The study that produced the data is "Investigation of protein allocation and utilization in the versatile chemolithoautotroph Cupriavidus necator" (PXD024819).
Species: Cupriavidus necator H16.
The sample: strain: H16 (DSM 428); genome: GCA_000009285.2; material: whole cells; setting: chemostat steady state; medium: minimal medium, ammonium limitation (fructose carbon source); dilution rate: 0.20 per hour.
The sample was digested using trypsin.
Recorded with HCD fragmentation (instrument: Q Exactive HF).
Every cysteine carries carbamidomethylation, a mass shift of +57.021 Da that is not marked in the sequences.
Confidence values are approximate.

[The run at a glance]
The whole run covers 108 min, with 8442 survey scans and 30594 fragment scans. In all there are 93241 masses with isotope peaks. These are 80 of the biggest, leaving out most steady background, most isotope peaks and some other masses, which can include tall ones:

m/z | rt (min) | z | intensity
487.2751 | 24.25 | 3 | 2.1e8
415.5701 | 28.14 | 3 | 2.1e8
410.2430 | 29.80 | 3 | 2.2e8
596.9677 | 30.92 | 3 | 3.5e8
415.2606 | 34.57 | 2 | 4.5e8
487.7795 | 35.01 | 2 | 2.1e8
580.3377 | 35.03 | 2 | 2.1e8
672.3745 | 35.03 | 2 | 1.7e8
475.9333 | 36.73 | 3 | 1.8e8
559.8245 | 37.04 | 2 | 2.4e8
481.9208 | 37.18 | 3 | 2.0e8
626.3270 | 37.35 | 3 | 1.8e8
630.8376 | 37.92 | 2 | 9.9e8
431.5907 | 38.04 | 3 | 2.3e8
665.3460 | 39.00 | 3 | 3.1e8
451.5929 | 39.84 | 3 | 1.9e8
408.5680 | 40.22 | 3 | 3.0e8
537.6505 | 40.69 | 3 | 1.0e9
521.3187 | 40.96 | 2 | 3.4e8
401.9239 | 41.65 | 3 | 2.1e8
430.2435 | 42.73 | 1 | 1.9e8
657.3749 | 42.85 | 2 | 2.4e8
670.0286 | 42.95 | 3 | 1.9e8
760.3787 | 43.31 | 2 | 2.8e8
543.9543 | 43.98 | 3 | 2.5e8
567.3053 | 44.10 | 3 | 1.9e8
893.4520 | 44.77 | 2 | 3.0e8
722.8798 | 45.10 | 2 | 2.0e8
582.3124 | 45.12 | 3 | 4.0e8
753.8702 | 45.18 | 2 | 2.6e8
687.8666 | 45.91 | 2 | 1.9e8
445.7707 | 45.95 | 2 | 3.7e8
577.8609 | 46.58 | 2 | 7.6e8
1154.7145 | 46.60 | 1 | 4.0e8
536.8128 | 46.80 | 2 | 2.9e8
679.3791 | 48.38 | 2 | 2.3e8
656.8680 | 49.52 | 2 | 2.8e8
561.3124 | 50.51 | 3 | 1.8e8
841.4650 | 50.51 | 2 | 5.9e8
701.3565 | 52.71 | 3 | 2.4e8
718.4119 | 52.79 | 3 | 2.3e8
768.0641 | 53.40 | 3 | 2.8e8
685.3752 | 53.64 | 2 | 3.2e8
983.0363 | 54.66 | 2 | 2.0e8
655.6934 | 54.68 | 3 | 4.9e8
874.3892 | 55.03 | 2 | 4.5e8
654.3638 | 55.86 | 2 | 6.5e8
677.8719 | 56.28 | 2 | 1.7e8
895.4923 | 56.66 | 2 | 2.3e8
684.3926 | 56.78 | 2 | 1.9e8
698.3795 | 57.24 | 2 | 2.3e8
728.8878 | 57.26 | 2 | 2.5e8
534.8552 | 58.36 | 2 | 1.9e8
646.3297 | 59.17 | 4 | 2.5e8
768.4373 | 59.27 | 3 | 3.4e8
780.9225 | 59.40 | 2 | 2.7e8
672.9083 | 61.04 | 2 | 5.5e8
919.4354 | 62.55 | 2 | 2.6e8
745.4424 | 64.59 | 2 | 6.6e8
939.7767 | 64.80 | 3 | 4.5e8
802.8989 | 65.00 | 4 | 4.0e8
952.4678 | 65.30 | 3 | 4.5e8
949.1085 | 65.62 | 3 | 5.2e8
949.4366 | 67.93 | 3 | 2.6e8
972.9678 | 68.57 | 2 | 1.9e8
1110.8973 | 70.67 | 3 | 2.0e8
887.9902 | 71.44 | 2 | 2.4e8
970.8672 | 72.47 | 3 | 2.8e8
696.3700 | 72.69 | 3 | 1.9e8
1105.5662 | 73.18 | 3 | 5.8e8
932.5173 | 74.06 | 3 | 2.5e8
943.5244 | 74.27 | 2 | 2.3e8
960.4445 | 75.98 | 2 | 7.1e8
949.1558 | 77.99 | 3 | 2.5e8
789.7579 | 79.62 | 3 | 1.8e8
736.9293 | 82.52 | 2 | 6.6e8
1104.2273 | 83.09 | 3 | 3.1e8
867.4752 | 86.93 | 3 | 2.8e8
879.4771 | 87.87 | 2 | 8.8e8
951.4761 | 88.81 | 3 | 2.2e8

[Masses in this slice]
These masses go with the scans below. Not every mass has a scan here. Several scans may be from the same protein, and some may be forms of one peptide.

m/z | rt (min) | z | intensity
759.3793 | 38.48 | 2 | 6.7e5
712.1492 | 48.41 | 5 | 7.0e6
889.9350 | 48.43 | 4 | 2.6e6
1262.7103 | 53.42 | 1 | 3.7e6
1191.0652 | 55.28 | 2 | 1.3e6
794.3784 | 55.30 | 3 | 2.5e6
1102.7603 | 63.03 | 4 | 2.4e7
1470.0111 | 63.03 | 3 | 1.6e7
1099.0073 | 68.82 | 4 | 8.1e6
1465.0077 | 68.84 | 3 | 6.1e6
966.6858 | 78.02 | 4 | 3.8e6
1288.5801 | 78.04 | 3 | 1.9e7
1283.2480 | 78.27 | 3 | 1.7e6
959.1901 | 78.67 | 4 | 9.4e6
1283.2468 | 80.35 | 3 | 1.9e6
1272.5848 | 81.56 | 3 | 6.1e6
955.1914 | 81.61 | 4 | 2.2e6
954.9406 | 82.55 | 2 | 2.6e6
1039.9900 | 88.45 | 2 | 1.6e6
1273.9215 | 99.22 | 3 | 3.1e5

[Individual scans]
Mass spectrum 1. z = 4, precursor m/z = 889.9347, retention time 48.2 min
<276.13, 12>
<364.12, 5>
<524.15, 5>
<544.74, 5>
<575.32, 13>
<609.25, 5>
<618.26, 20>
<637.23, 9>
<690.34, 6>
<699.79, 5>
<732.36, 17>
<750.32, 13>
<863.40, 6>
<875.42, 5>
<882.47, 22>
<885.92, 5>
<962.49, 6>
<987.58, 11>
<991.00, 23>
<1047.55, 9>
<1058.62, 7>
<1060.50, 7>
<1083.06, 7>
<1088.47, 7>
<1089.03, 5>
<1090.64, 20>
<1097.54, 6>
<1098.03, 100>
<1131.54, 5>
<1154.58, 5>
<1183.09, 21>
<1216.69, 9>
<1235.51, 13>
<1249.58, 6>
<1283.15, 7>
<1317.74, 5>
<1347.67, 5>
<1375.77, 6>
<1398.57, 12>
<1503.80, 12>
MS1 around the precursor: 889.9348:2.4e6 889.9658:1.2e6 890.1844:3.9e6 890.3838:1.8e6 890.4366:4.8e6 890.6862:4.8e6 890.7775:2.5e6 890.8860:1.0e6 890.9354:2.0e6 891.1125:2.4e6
Fragment matches: y5 (575.32), y6 +N(+0.98) (690.34), y8 +GQ (875.42), y10 +GQ (1060.50), y11 +A (1131.54), y16(2+) (885.92), y20(2+) (1098.03), y20(3+) (732.36), y21(2+) +I (1154.58), y22(2+) +G (1183.09), y24(2+) +SL (1283.15), y25(2+) +E (1347.67), b3 +SEM(+15.99) (364.12), b4 +C (524.15), b5 +L (637.23), b6 +I (750.32), b7 +L (863.40), b11 (1249.58), b17(2+) (962.49), y20-H2O(2+) (1089.03)
Putative peptide: SEM(+15.99)CLILESLGIPVEVHHHEVAGQGQN(+0.98)EIGTR
Reliability: 98%
From: Glutamine synthetase (glnA1, Q0K990)

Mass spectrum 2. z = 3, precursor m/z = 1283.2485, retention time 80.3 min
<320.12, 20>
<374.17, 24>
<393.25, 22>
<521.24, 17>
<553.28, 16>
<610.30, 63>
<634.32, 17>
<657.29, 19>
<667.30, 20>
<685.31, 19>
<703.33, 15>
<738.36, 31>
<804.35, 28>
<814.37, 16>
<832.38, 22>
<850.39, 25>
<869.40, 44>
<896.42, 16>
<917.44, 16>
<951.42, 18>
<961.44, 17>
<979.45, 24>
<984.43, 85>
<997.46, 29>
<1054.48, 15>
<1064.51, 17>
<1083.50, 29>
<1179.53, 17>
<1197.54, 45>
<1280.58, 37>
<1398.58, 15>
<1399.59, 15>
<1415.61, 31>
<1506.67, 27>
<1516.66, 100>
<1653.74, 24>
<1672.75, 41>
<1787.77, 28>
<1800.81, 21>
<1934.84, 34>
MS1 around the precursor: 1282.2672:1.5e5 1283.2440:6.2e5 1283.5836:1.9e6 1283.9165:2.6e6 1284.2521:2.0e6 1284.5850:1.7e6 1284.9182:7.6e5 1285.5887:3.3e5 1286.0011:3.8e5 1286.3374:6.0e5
Fragment matches: y3 +FVK (393.25), y4 +C (553.28), y5 +G (610.30), y6 +Q (738.36), y7 +M (869.40), y8 +D (984.43), y9 +V (1083.50), y10 +N (1197.54), y11 +W(+31.99) (1415.61), y12 +T (1516.66), y14 +GV (1672.75), y15 +D (1787.77), y16 +F (1934.84), b8 (703.33), b9 +F (850.39), b10 +F (997.46), b11 +G (1054.48), b13 +PE (1280.58), b15 +PE (1506.67), b16 +F (1653.74), b17 +F (1800.81), y10-H2O (1179.53), y11-NH3 (1398.58), b8-H2O (685.31), b9-H2O (832.38), b10-H2O (979.45), int. TW(+31.99) (320.12), int. PEF (374.17), int. PEFF (521.24), int. PEFFI (634.32), y11-NH3 13C (1399.59)
Putative peptide: STGLGDTAFFGPEPEFFIFDGVTW(+31.99)NVDMQGCFVK
Reliability: 90%
From: Glutamine synthetase (glnA1, Q0K990)

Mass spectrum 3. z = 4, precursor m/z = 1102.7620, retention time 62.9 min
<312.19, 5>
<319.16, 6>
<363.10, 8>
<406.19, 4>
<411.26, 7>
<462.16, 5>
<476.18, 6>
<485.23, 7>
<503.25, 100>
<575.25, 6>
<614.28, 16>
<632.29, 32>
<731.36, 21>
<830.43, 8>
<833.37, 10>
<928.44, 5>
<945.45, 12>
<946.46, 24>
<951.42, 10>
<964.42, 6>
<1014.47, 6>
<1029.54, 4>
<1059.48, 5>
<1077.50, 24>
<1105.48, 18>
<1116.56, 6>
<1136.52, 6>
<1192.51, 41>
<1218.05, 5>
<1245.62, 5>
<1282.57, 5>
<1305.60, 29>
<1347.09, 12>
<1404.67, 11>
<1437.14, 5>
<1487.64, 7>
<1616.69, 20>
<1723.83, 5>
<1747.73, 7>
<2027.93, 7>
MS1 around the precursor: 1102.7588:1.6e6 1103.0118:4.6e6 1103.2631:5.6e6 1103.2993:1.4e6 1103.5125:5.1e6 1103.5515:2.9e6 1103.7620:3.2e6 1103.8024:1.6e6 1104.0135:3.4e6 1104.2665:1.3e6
Fragment matches: y3 +DGK (319.16), y4 +S (406.19), y5 +P (503.25), y6 +E (632.29), y7 +V (731.36), y8 +V (830.43), y9 +D (945.45), y10 +C (1105.48), y11 +S (1192.51), y12 +L (1305.60), y13 +V (1404.67), b8 (833.37), b9 +L (946.46), b10 +M (1077.50), b21(2+) (1136.52), b22(2+) +Y (1218.05), b23(2+) +E (1282.57), b24(2+) +E (1347.09), y5-H2O (485.23), y6-H2O (614.28), b9-H2O (928.44), b10-H2O (1059.48), b26-H2O(2+) (1437.14), int. PTL (312.19), int. SCD (363.10), int. PTLV (411.26), int. SCDV (462.16), int. LSCD (476.18)
Putative peptide: GIEASDM(+15.99)LLMPDSNTAHIDPFYEEPTLVLSCDVVEPSDGK
Reliability: 90%
From: Glutamine synthetase (glnA1, Q0K990)

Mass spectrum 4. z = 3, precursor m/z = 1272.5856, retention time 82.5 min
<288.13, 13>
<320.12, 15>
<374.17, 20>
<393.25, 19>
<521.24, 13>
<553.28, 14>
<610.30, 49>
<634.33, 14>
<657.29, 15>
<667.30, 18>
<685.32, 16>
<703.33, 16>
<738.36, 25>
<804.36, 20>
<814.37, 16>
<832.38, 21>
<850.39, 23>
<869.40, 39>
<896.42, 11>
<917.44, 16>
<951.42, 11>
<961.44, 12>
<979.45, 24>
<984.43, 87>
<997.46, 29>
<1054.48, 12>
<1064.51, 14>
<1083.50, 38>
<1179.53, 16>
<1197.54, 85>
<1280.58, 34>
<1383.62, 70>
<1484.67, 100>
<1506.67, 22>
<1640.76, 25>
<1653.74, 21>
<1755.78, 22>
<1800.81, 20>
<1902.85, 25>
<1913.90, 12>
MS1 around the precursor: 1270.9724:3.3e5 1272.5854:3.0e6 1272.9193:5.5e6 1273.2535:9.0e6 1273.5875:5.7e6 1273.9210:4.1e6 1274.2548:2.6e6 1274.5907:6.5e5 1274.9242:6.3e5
Against scan 2, this peptide measures about 31.99 Da lighter. Shared peaks include scan 2's y3, y4, y5, y6, y7, y8, y9 and y10. Moved by the same mass: scan 2's y11 to 1383.62, y12 to 1484.67, y14 to 1640.76, y15 to 1755.78, y16 to 1902.85.
Fragment matches: y3 +FVK (393.25), y4 +C (553.28), y5 +G (610.30), y6 +Q (738.36), y7 +M (869.40), y8 +D (984.43), y9 +V (1083.50), y10 +N (1197.54), y11 +W (1383.62), y12 +T (1484.67), y14 +GV (1640.76), y15 +D (1755.78), y16 +F (1902.85), b8 (703.33), b9 +F (850.39), b10 +F (997.46), b11 +G (1054.48), b13 +PE (1280.58), b15 +PE (1506.67), b16 +F (1653.74), b17 +F (1800.81), b18 +I (1913.90), y10-H2O (1179.53), b8-H2O (685.32), b9-H2O (832.38), b10-H2O (979.45), int. TW (288.13), int. FDG (320.12), int. PEF (374.17), int. PEFF (521.24), int. PEFFI (634.33)
Putative peptide: STGLGDTAFFGPEPEFFIFDGVTWNVDMQGCFVK
Reliability: 99%
From: Glutamine synthetase (glnA1, Q0K990)

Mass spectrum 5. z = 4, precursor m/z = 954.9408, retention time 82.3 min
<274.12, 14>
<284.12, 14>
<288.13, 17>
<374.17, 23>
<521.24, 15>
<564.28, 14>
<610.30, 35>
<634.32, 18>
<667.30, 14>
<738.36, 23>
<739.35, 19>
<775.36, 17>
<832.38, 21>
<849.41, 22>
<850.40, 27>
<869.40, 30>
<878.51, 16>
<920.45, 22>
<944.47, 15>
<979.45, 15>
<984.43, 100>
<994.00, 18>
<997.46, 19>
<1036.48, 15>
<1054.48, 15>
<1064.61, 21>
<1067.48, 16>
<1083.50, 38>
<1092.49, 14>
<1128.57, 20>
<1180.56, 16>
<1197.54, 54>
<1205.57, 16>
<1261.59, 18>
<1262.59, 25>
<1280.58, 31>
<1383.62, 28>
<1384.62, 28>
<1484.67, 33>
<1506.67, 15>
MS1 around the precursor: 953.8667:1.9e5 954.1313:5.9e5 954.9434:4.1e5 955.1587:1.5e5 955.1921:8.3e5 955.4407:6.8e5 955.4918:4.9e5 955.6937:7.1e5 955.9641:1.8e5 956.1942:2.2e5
Fragment matches: y5 (610.30), y6 +Q (738.36), y7 +M (869.40), y8 +D (984.43), y9 +V (1083.50), y10 +N (1197.54), y11 +W (1383.62), y12 +T (1484.67), b10 (997.46), b11 +G (1054.48), b13 +PE (1280.58), b15 +PE (1506.67), b9-H2O (832.38), b10-H2O (979.45), b11-H2O (1036.48), int. GPE (284.12), int. TW (288.13), int. PEF (374.17), int. PEFF (521.24), int. PEFFI (634.32), y11 13C (1384.62)
Putative peptide: STGLGDTAFFGPEPEFFIFDGVTWNVDMQGCFVK as its M+1 isotope
Reliability: 90%
From: Glutamine synthetase (glnA1, Q0K990)

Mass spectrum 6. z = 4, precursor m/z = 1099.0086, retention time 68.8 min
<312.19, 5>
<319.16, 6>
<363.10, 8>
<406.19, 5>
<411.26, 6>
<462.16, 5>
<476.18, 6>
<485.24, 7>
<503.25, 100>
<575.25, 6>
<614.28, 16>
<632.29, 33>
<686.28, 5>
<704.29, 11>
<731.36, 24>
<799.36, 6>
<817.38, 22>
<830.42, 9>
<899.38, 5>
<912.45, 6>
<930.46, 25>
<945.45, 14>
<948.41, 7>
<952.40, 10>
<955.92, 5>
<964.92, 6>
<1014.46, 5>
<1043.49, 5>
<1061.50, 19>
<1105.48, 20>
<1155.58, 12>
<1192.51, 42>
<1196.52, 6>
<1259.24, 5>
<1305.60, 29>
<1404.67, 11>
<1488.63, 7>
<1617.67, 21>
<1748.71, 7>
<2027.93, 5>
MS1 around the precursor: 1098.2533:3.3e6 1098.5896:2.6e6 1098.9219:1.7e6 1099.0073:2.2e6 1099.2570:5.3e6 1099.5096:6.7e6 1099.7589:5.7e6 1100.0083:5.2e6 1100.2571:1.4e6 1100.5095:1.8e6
Relative to scan 3, the neutral mass is about 15.01 Da lighter. Shared peaks include scan 3's y6, y7, y8, y9, y10, y11, y12 and y13.
Fragment matches: y3 +DGK (319.16), y4 +S (406.19), y5 +P (503.25), y6 +E (632.29), y7 +V (731.36), y8 +V (830.42), y9 +D (945.45), y10 +C (1105.48), y11 +S (1192.51), y12 +L (1305.60), y13 +V (1404.67), b7 (704.29), b8 +L (817.38), b9 +L (930.46), b10 +M (1061.50), y5-H2O (485.24), y6-H2O (614.28), b7-H2O (686.28), b8-H2O (799.36), b9-H2O (912.45), b10-H2O (1043.49), int. PTL (312.19), int. SCD (363.10), int. PTLV (411.26), int. SCDV (462.16), int. LSCD (476.18)
Putative peptide: GIEASDMLLMPDSN(+0.98)TAHIDPFYEEPTLVLSCDVVEPSDGK
Reliability: 55%
Competing matches: GIEASDMLLMPDSNTAHIDPFYEEPTLVLSCDVVEPSDGK as its M+1 isotope, probability 15%
The extra dalton could be deamidation or an isotope peak.
From: Glutamine synthetase (glnA1, Q0K990), if the peptide is right

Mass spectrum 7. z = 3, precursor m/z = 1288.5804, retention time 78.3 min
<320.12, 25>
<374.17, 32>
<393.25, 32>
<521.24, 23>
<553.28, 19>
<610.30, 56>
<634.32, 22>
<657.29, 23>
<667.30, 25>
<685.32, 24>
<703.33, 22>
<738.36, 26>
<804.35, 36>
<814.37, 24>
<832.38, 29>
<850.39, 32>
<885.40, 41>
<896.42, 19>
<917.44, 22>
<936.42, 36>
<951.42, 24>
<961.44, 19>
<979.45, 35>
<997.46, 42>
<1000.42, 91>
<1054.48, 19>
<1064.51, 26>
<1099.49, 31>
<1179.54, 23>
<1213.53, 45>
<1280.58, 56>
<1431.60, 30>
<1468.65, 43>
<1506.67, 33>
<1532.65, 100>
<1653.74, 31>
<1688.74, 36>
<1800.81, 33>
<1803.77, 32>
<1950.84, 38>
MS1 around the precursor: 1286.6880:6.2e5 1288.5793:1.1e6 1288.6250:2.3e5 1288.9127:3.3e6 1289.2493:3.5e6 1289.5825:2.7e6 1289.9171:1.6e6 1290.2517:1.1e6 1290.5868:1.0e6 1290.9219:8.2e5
Against scan 2, the neutral mass is about 16.00 Da heavier. Shared peaks include that scan's b13, b15, b16, b17, y3, y4, y5 and y6. Moved by the same mass: that scan's y7 to 885.40, y8 to 1000.42, y9 to 1099.49, y10 to 1213.53, y11 to 1431.60.
Fragment matches: y3 +FVK (393.25), y4 +C (553.28), y5 +G (610.30), y6 +Q (738.36), y7 +M(+15.99) (885.40), y8 +D (1000.42), y9 +V (1099.49), y10 +N (1213.53), y11 +W(+31.99) (1431.60), y12 +T (1532.65), y14 +GV (1688.74), y15 +D (1803.77), y16 +F (1950.84), y19(2+) +FFI (1179.54), b8 (703.33), b9 +F (850.39), b10 +F (997.46), b11 +G (1054.48), b13 +PE (1280.58), b15 +PE (1506.67), b16 +F (1653.74), b17 +F (1800.81), y8-CH4SO (936.42), y12-CH4SO (1468.65), b8-H2O (685.32), b9-H2O (832.38), b10-H2O (979.45), int. TW(+31.99) (320.12), int. PEF (374.17), int. PEFF (521.24), int. PEFFI (634.32)
Putative peptide: STGLGDTAFFGPEPEFFIFDGVTW(+31.99)NVDM(+15.99)QGCFVK
Reliability: 90%
From: Glutamine synthetase (glnA1, Q0K990)

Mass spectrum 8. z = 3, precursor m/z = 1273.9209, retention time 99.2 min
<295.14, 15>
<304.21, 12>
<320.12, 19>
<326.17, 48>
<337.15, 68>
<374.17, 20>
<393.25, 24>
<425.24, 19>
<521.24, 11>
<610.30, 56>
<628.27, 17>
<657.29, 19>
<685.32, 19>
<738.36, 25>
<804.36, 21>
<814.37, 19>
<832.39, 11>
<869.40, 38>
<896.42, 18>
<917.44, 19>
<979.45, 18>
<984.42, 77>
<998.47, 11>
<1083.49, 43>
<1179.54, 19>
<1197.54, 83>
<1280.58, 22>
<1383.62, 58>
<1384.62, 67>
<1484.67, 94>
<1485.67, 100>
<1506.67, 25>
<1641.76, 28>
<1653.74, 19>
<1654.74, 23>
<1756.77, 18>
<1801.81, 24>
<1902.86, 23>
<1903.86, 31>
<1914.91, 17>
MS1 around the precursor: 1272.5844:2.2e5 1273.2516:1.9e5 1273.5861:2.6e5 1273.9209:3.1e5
Fragment matches: none
Putative peptide: unidentified

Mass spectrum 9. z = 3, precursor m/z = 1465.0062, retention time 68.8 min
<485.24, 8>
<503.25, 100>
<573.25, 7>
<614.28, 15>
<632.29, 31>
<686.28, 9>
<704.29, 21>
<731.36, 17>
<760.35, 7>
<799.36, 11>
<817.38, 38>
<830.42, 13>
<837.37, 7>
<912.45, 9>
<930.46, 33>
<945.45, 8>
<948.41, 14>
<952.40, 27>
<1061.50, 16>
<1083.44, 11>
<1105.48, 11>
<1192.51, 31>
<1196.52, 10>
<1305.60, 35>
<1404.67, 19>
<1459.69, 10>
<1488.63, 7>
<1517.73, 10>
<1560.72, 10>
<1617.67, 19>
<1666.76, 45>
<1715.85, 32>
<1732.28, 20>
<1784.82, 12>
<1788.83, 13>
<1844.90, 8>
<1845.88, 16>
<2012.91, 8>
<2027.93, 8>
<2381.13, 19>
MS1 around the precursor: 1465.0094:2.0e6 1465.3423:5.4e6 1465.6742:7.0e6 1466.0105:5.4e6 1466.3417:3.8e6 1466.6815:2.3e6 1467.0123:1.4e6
Relative to scan 3, this peptide measures about 15.02 Da lighter. Shared peaks include that scan's y6, y7, y8, y9, y10, y11, y12 and y13.
Fragment matches: y5 (503.25), y6 +E (632.29), y7 +V (731.36), y8 +V (830.42), y9 +D (945.45), y10 +C (1105.48), y11 +S (1192.51), y12 +L (1305.60), y13 +V (1404.67), y16 +PTL (1715.85), y17 +E (1844.90), y21 (2381.13), y26(2+) (1459.69), y28(2+) +SN(+0.98) (1560.72), y30(2+) +PD (1666.76), y31(2+) +M (1732.28), y32(2+) +L (1788.83), b6 (573.25), b7 +M (704.29), b8 +L (817.38), b9 +L (930.46), b10 +M (1061.50), b19 (2012.91), y5-H2O (485.24), y6-H2O (614.28), b7-H2O (686.28), b8-H2O (799.36), b9-H2O (912.45)
Putative peptide: GIEASDMLLMPDSN(+0.98)TAHIDPFYEEPTLVLSCDVVEPSDGK
Reliability: 95%
From: Glutamine synthetase (glnA1, Q0K990)

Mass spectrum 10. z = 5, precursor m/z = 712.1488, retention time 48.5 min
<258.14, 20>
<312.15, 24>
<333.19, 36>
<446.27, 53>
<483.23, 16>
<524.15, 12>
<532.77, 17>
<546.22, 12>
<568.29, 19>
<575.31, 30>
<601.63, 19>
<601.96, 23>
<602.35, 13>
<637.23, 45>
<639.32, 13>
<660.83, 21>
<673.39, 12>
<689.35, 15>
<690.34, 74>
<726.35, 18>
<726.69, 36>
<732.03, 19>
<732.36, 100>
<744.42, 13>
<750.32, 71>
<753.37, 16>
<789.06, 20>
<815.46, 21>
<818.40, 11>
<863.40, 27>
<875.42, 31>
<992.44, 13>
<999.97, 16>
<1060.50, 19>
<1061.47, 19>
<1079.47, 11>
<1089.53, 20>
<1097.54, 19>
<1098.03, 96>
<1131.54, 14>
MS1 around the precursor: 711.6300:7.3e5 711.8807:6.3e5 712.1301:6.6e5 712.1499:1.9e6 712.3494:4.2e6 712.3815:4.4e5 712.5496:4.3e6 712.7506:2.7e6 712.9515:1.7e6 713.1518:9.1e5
The same neutral mass as scan 1, in a different charge state and at about the same time. Shared peaks include that scan's b7, y5, y6, y8, y10, y11, y20(2+) and y20(3+).
Fragment matches: y3 +GTR (333.19), y4 +I (446.27), y5 +E (575.31), y6 +N(+0.98) (690.34), y7 +Q (818.40), y8 +G (875.42), y10 +GQ (1060.50), y11 +A (1131.54), y18(2+) (999.97), y20(2+) +PV (1098.03), y20(3+) (732.36), y22(3+) +GI (789.06), b4 (524.15), b5 +L (637.23), b6 +I (750.32), b7 +L (863.40), b8 +E (992.44), b9 +S (1079.47), y20-NH3(2+) (1089.53), b9-H2O (1061.47), int. SLG (258.14)
Putative peptide: SEM(+15.99)CLILESLGIPVEVHHHEVAGQGQN(+0.98)EIGTR
Reliability: 98%
From: Glutamine synthetase (glnA1, Q0K990)

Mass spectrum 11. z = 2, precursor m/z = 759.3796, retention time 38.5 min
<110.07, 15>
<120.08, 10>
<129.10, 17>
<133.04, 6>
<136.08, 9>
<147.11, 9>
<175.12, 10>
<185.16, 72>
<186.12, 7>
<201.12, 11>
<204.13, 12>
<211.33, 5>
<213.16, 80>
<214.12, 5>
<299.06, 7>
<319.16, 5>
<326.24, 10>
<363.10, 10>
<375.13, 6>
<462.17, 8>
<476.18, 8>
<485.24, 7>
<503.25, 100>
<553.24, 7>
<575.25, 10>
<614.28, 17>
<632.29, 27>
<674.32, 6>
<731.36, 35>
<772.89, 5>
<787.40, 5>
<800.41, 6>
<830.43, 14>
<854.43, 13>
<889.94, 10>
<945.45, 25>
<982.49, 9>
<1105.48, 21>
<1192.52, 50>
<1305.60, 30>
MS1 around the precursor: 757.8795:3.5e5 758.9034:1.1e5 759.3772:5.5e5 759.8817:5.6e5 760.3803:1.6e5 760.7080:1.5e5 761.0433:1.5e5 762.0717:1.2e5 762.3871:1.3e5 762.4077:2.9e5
Against scan 9, the neutral mass is about 2875.25 Da lighter. Shared peaks include that scan's y5, y6, y7, y8, y9, y10, y11 and y12.
Fragment matches: y1 +K (147.11), y2 +G (204.13), y3 +D (319.16), y5 +PS (503.25), y6 +E (632.29), y7 +V (731.36), y8 +V (830.43), y9 +D (945.45), y10 +C (1105.48), y10(2+) (553.24), y11 +S (1192.52), y12 +L (1305.60), b2 +LV (213.16), b3 +L (326.24), b7 (787.40), y1-H2O (129.10), y2-H2O (186.12), y5-H2O (485.24), y6-H2O (614.28), a2 (185.16), int. LS (201.12), int. SCD (363.10), int. CDV (375.13), int. SCDV (462.17), int. LSCD (476.18), imm(C(cam)) (133.04)
Putative peptide: LVLSCDVVEPSDGK
Reliability: 99%
From: Glutamine synthetase (glnA1, Q0K990)

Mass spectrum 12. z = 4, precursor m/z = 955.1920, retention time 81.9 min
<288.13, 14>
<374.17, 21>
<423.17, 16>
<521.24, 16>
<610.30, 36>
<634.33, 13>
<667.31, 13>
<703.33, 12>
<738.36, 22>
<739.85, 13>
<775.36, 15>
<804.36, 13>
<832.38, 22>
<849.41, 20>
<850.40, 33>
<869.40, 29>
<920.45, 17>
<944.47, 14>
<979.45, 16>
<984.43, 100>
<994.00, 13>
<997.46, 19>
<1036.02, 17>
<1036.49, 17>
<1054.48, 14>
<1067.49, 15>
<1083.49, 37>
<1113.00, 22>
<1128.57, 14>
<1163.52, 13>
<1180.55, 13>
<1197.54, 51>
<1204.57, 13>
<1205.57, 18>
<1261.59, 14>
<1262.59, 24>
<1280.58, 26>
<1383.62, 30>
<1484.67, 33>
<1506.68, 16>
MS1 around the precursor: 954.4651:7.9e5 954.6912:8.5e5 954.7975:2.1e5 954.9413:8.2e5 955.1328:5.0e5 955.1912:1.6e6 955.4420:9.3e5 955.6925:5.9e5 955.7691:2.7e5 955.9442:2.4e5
Fragment matches: y5 (610.30), y6 +Q (738.36), y7 +M (869.40), y8 +D (984.43), y9 +V (1083.49), y10 +N (1197.54), y11 +W (1383.62), y12 +T (1484.67), b8 (703.33), b9 +F (850.40), b10 +F (997.46), b11 +G (1054.48), b13 +PE (1280.58), b15 +PE (1506.68), b9-H2O (832.38), b10-H2O (979.45), int. TW (288.13), int. PEF (374.17), int. PEFF (521.24), int. PEFFI (634.33)
Putative peptide: STGLGDTAFFGPEPEFFIFDGVTWNVDMQGCFVK as its M+2 isotope
Reliability: 90%
From: Glutamine synthetase (glnA1, Q0K990)

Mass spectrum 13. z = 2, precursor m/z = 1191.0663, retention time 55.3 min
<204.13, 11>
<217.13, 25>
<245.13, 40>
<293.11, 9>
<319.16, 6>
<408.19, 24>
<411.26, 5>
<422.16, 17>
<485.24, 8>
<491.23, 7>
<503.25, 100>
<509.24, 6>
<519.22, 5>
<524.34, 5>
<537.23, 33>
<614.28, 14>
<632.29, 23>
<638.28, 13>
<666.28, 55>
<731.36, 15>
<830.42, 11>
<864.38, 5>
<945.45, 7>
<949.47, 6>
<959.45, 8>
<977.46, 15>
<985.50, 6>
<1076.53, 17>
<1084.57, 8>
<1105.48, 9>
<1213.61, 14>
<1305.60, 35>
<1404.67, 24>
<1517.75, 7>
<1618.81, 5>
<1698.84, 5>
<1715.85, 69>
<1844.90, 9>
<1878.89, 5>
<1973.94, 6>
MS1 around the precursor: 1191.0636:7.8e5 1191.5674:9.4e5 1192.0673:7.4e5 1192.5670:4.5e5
Relative to scan 11, this peptide measures about 863.37 Da heavier. Recurring here: that scan's y3, y5, y6, y7, y8, y9, y10 and y12. Shifted by that mass: scan 11's b2 to 1076.53 (b9 here).
Fragment matches: y2 +GK (204.13), y3 +D (319.16), y5 +PS (503.25), y6 +E (632.29), y7 +V (731.36), y8 +V (830.42), y9 +D (945.45), y10 +C (1105.48), y12 +LS (1305.60), y13 +V (1404.67), y14 +L (1517.75), y15 +T (1618.81), y16 +P (1715.85), y17 +E (1844.90), y18 +E (1973.94), b2 +PF (245.13), b3 +Y (408.19), b4 +E (537.23), b5 +E (666.28), b7 +PT (864.38), b8 +L (977.46), b9 +V (1076.53), b16 (1878.89), y5-H2O (485.24), y6-H2O (614.28), b4-H2O (519.22), b8-H2O (959.45), a2 (217.13), a4 (509.24), a5 (638.28), a8 (949.47), int. YE (293.11), int. PTLV (411.26), int. YEE (422.16), int. PTLVL (524.34)
Putative peptide: PFYEEPTLVLSCDVVEPSDGK
Reliability: 99%
From: Glutamine synthetase (glnA1, Q0K990)

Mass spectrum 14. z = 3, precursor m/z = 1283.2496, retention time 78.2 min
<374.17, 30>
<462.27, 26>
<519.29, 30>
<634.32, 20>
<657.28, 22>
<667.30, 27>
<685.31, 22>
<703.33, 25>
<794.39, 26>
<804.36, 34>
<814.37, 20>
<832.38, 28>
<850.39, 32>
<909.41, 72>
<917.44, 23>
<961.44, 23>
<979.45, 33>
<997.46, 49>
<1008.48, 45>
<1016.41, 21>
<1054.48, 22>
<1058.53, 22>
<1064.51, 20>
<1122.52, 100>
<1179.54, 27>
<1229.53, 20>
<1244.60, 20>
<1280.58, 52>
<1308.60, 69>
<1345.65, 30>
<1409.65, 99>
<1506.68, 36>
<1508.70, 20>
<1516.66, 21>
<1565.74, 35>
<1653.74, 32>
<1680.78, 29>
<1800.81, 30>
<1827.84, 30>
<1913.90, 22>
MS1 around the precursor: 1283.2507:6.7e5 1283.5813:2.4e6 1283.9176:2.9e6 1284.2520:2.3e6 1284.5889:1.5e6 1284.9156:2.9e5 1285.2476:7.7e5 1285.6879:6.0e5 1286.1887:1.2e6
Fragment matches: y8 (1016.41), y10 +NV (1229.53), y12 +TW (1516.66), b8 (703.33), b9 +F (850.39), b10 +F (997.46), b11 +G (1054.48), b13 +PE (1280.58), b15 +PE (1506.68), b16 +F (1653.74), b17 +F (1800.81), b18 +I (1913.90), b8-H2O (685.31), b9-H2O (832.38), b10-H2O (979.45), int. PEF (374.17), int. PEFFI (634.32)
Putative peptide: STGLGDTAFFGPEPEFFIFDGVTWNVDM(+31.99)QGCFVK
Reliability: 35%
From: Glutamine synthetase (glnA1, Q0K990), if the peptide is right

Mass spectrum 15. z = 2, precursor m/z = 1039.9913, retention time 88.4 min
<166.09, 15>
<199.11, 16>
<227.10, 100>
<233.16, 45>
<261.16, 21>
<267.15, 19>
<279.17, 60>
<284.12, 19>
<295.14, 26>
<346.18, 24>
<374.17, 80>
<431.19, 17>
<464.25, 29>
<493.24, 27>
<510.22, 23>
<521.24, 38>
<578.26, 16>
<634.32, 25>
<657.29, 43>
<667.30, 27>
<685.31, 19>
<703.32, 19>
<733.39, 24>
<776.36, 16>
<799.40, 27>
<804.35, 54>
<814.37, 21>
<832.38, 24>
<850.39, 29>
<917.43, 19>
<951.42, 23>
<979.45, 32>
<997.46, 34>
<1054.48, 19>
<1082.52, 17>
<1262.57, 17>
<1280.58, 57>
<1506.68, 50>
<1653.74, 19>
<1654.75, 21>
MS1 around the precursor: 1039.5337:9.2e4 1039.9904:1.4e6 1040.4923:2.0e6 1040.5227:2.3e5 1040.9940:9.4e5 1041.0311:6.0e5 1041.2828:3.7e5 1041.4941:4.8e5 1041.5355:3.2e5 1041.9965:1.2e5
Compared with scan 4, the neutral mass is about 1736.77 Da lighter. The peaks in common include that scan's b8, b9, b10, b11, b13, b15 and b16. Moved by the same mass: scan 4's y16 to 166.09 (y1 here).
Fragment matches: y1 +F (166.09), y2 +I (279.17), y6 (799.40), y9 +GPE (1082.52), b8 (703.32), b9 +F (850.39), b10 +F (997.46), b11 +G (1054.48), b13 +PE (1280.58), b15 +PE (1506.68), b16 +F (1653.74), y2-H2O (261.16), b8-H2O (685.31), b9-H2O (832.38), b10-H2O (979.45), b13-H2O (1262.57), int. GPE (284.12), int. PEF (374.17), int. FGPE (431.19), int. PEFF (521.24), int. PEFFI (634.32), b16 13C (1654.75)
Putative peptide: STGLGDTAFFGPEPEFFIF
Reliability: 99%
From: Glutamine synthetase (glnA1, Q0K990)

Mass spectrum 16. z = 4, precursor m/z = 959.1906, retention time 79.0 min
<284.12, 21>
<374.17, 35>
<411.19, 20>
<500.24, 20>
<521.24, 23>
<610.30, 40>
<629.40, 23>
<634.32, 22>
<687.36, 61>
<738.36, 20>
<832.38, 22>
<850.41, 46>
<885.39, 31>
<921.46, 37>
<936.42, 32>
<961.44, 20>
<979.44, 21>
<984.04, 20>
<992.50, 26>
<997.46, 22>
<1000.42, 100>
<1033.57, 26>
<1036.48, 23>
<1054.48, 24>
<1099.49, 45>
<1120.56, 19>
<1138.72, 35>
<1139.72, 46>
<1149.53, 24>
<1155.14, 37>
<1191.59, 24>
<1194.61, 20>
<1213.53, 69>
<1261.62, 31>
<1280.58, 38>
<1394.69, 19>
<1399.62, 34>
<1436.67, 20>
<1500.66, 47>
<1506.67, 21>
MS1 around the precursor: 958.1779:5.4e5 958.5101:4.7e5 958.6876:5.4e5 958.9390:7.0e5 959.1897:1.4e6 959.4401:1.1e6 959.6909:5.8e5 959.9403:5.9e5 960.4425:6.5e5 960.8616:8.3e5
Fragment matches: y5 (610.30), y6 +Q (738.36), y7 +M(+15.99) (885.39), y8 +D (1000.42), y9 +V (1099.49), y10 +N (1213.53), y11 +W (1399.62), y12 +T (1500.66), b10 (997.46), b11 +G (1054.48), b13 +PE (1280.58), b15 +PE (1506.67), y8-CH4SO (936.42), y10-CH4SO (1149.53), y12-CH4SO (1436.67), b9-H2O (832.38), b10-H2O (979.44), b11-H2O (1036.48), int. GPE (284.12), int. PEF (374.17), int. PEFF (521.24), int. PEFFI (634.32)
Putative peptide: STGLGDTAFFGPEPEFFIFDGVTWNVDM(+15.99)QGCFVK as its M+2 isotope
Reliability: 90%
From: Glutamine synthetase (glnA1, Q0K990)

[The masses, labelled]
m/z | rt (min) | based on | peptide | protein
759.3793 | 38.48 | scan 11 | LVLSCDVVEPSDGK | glnA1
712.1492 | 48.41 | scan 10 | SEM(+15.99)CLILESLGIPVEVHHHEVAGQGQN(+0.98)EIGTR | glnA1
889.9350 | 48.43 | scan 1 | SEM(+15.99)CLILESLGIPVEVHHHEVAGQGQN(+0.98)EIGTR | glnA1
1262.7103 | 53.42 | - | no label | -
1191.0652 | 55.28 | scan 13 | PFYEEPTLVLSCDVVEPSDGK | glnA1
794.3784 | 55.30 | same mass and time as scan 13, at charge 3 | PFYEEPTLVLSCDVVEPSDGK | glnA1
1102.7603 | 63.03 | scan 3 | GIEASDM(+15.99)LLMPDSNTAHIDPFYEEPTLVLSCDVVEPSDGK | glnA1
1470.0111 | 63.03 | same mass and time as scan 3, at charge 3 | GIEASDM(+15.99)LLMPDSNTAHIDPFYEEPTLVLSCDVVEPSDGK | glnA1
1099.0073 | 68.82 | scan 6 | GIEASDMLLMPDSN(+0.98)TAHIDPFYEEPTLVLSCDVVEPSDGK (uncertain) | glnA1, if the peptide is right
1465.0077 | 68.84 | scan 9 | GIEASDMLLMPDSN(+0.98)TAHIDPFYEEPTLVLSCDVVEPSDGK | glnA1
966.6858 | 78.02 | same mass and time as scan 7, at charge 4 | STGLGDTAFFGPEPEFFIFDGVTW(+31.99)NVDM(+15.99)QGCFVK | glnA1
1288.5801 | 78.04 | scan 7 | STGLGDTAFFGPEPEFFIFDGVTW(+31.99)NVDM(+15.99)QGCFVK | glnA1
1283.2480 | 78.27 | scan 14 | STGLGDTAFFGPEPEFFIFDGVTWNVDM(+31.99)QGCFVK (only a guess) | glnA1, if the peptide is right
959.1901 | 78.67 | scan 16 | STGLGDTAFFGPEPEFFIFDGVTWNVDM(+15.99)QGCFVK as its M+2 isotope | glnA1
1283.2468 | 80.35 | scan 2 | STGLGDTAFFGPEPEFFIFDGVTW(+31.99)NVDMQGCFVK | glnA1
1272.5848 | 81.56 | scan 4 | STGLGDTAFFGPEPEFFIFDGVTWNVDMQGCFVK | glnA1
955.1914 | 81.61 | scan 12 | STGLGDTAFFGPEPEFFIFDGVTWNVDMQGCFVK as its M+2 isotope | glnA1
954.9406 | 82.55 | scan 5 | STGLGDTAFFGPEPEFFIFDGVTWNVDMQGCFVK as its M+1 isotope | glnA1
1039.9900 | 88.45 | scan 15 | STGLGDTAFFGPEPEFFIF | glnA1
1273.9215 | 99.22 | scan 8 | no label | -

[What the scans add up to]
- Scans 1, 2, 3, 4, 5, 7, 9, 10, 11, 12, 13, 15 and 16: 6 peptides of Glutamine synthetase (glnA1, Q0K990). These scans cover residues 62-101, 120-153 and 196-227 of its 471 residues. Scans 6 and 14 may belong here too.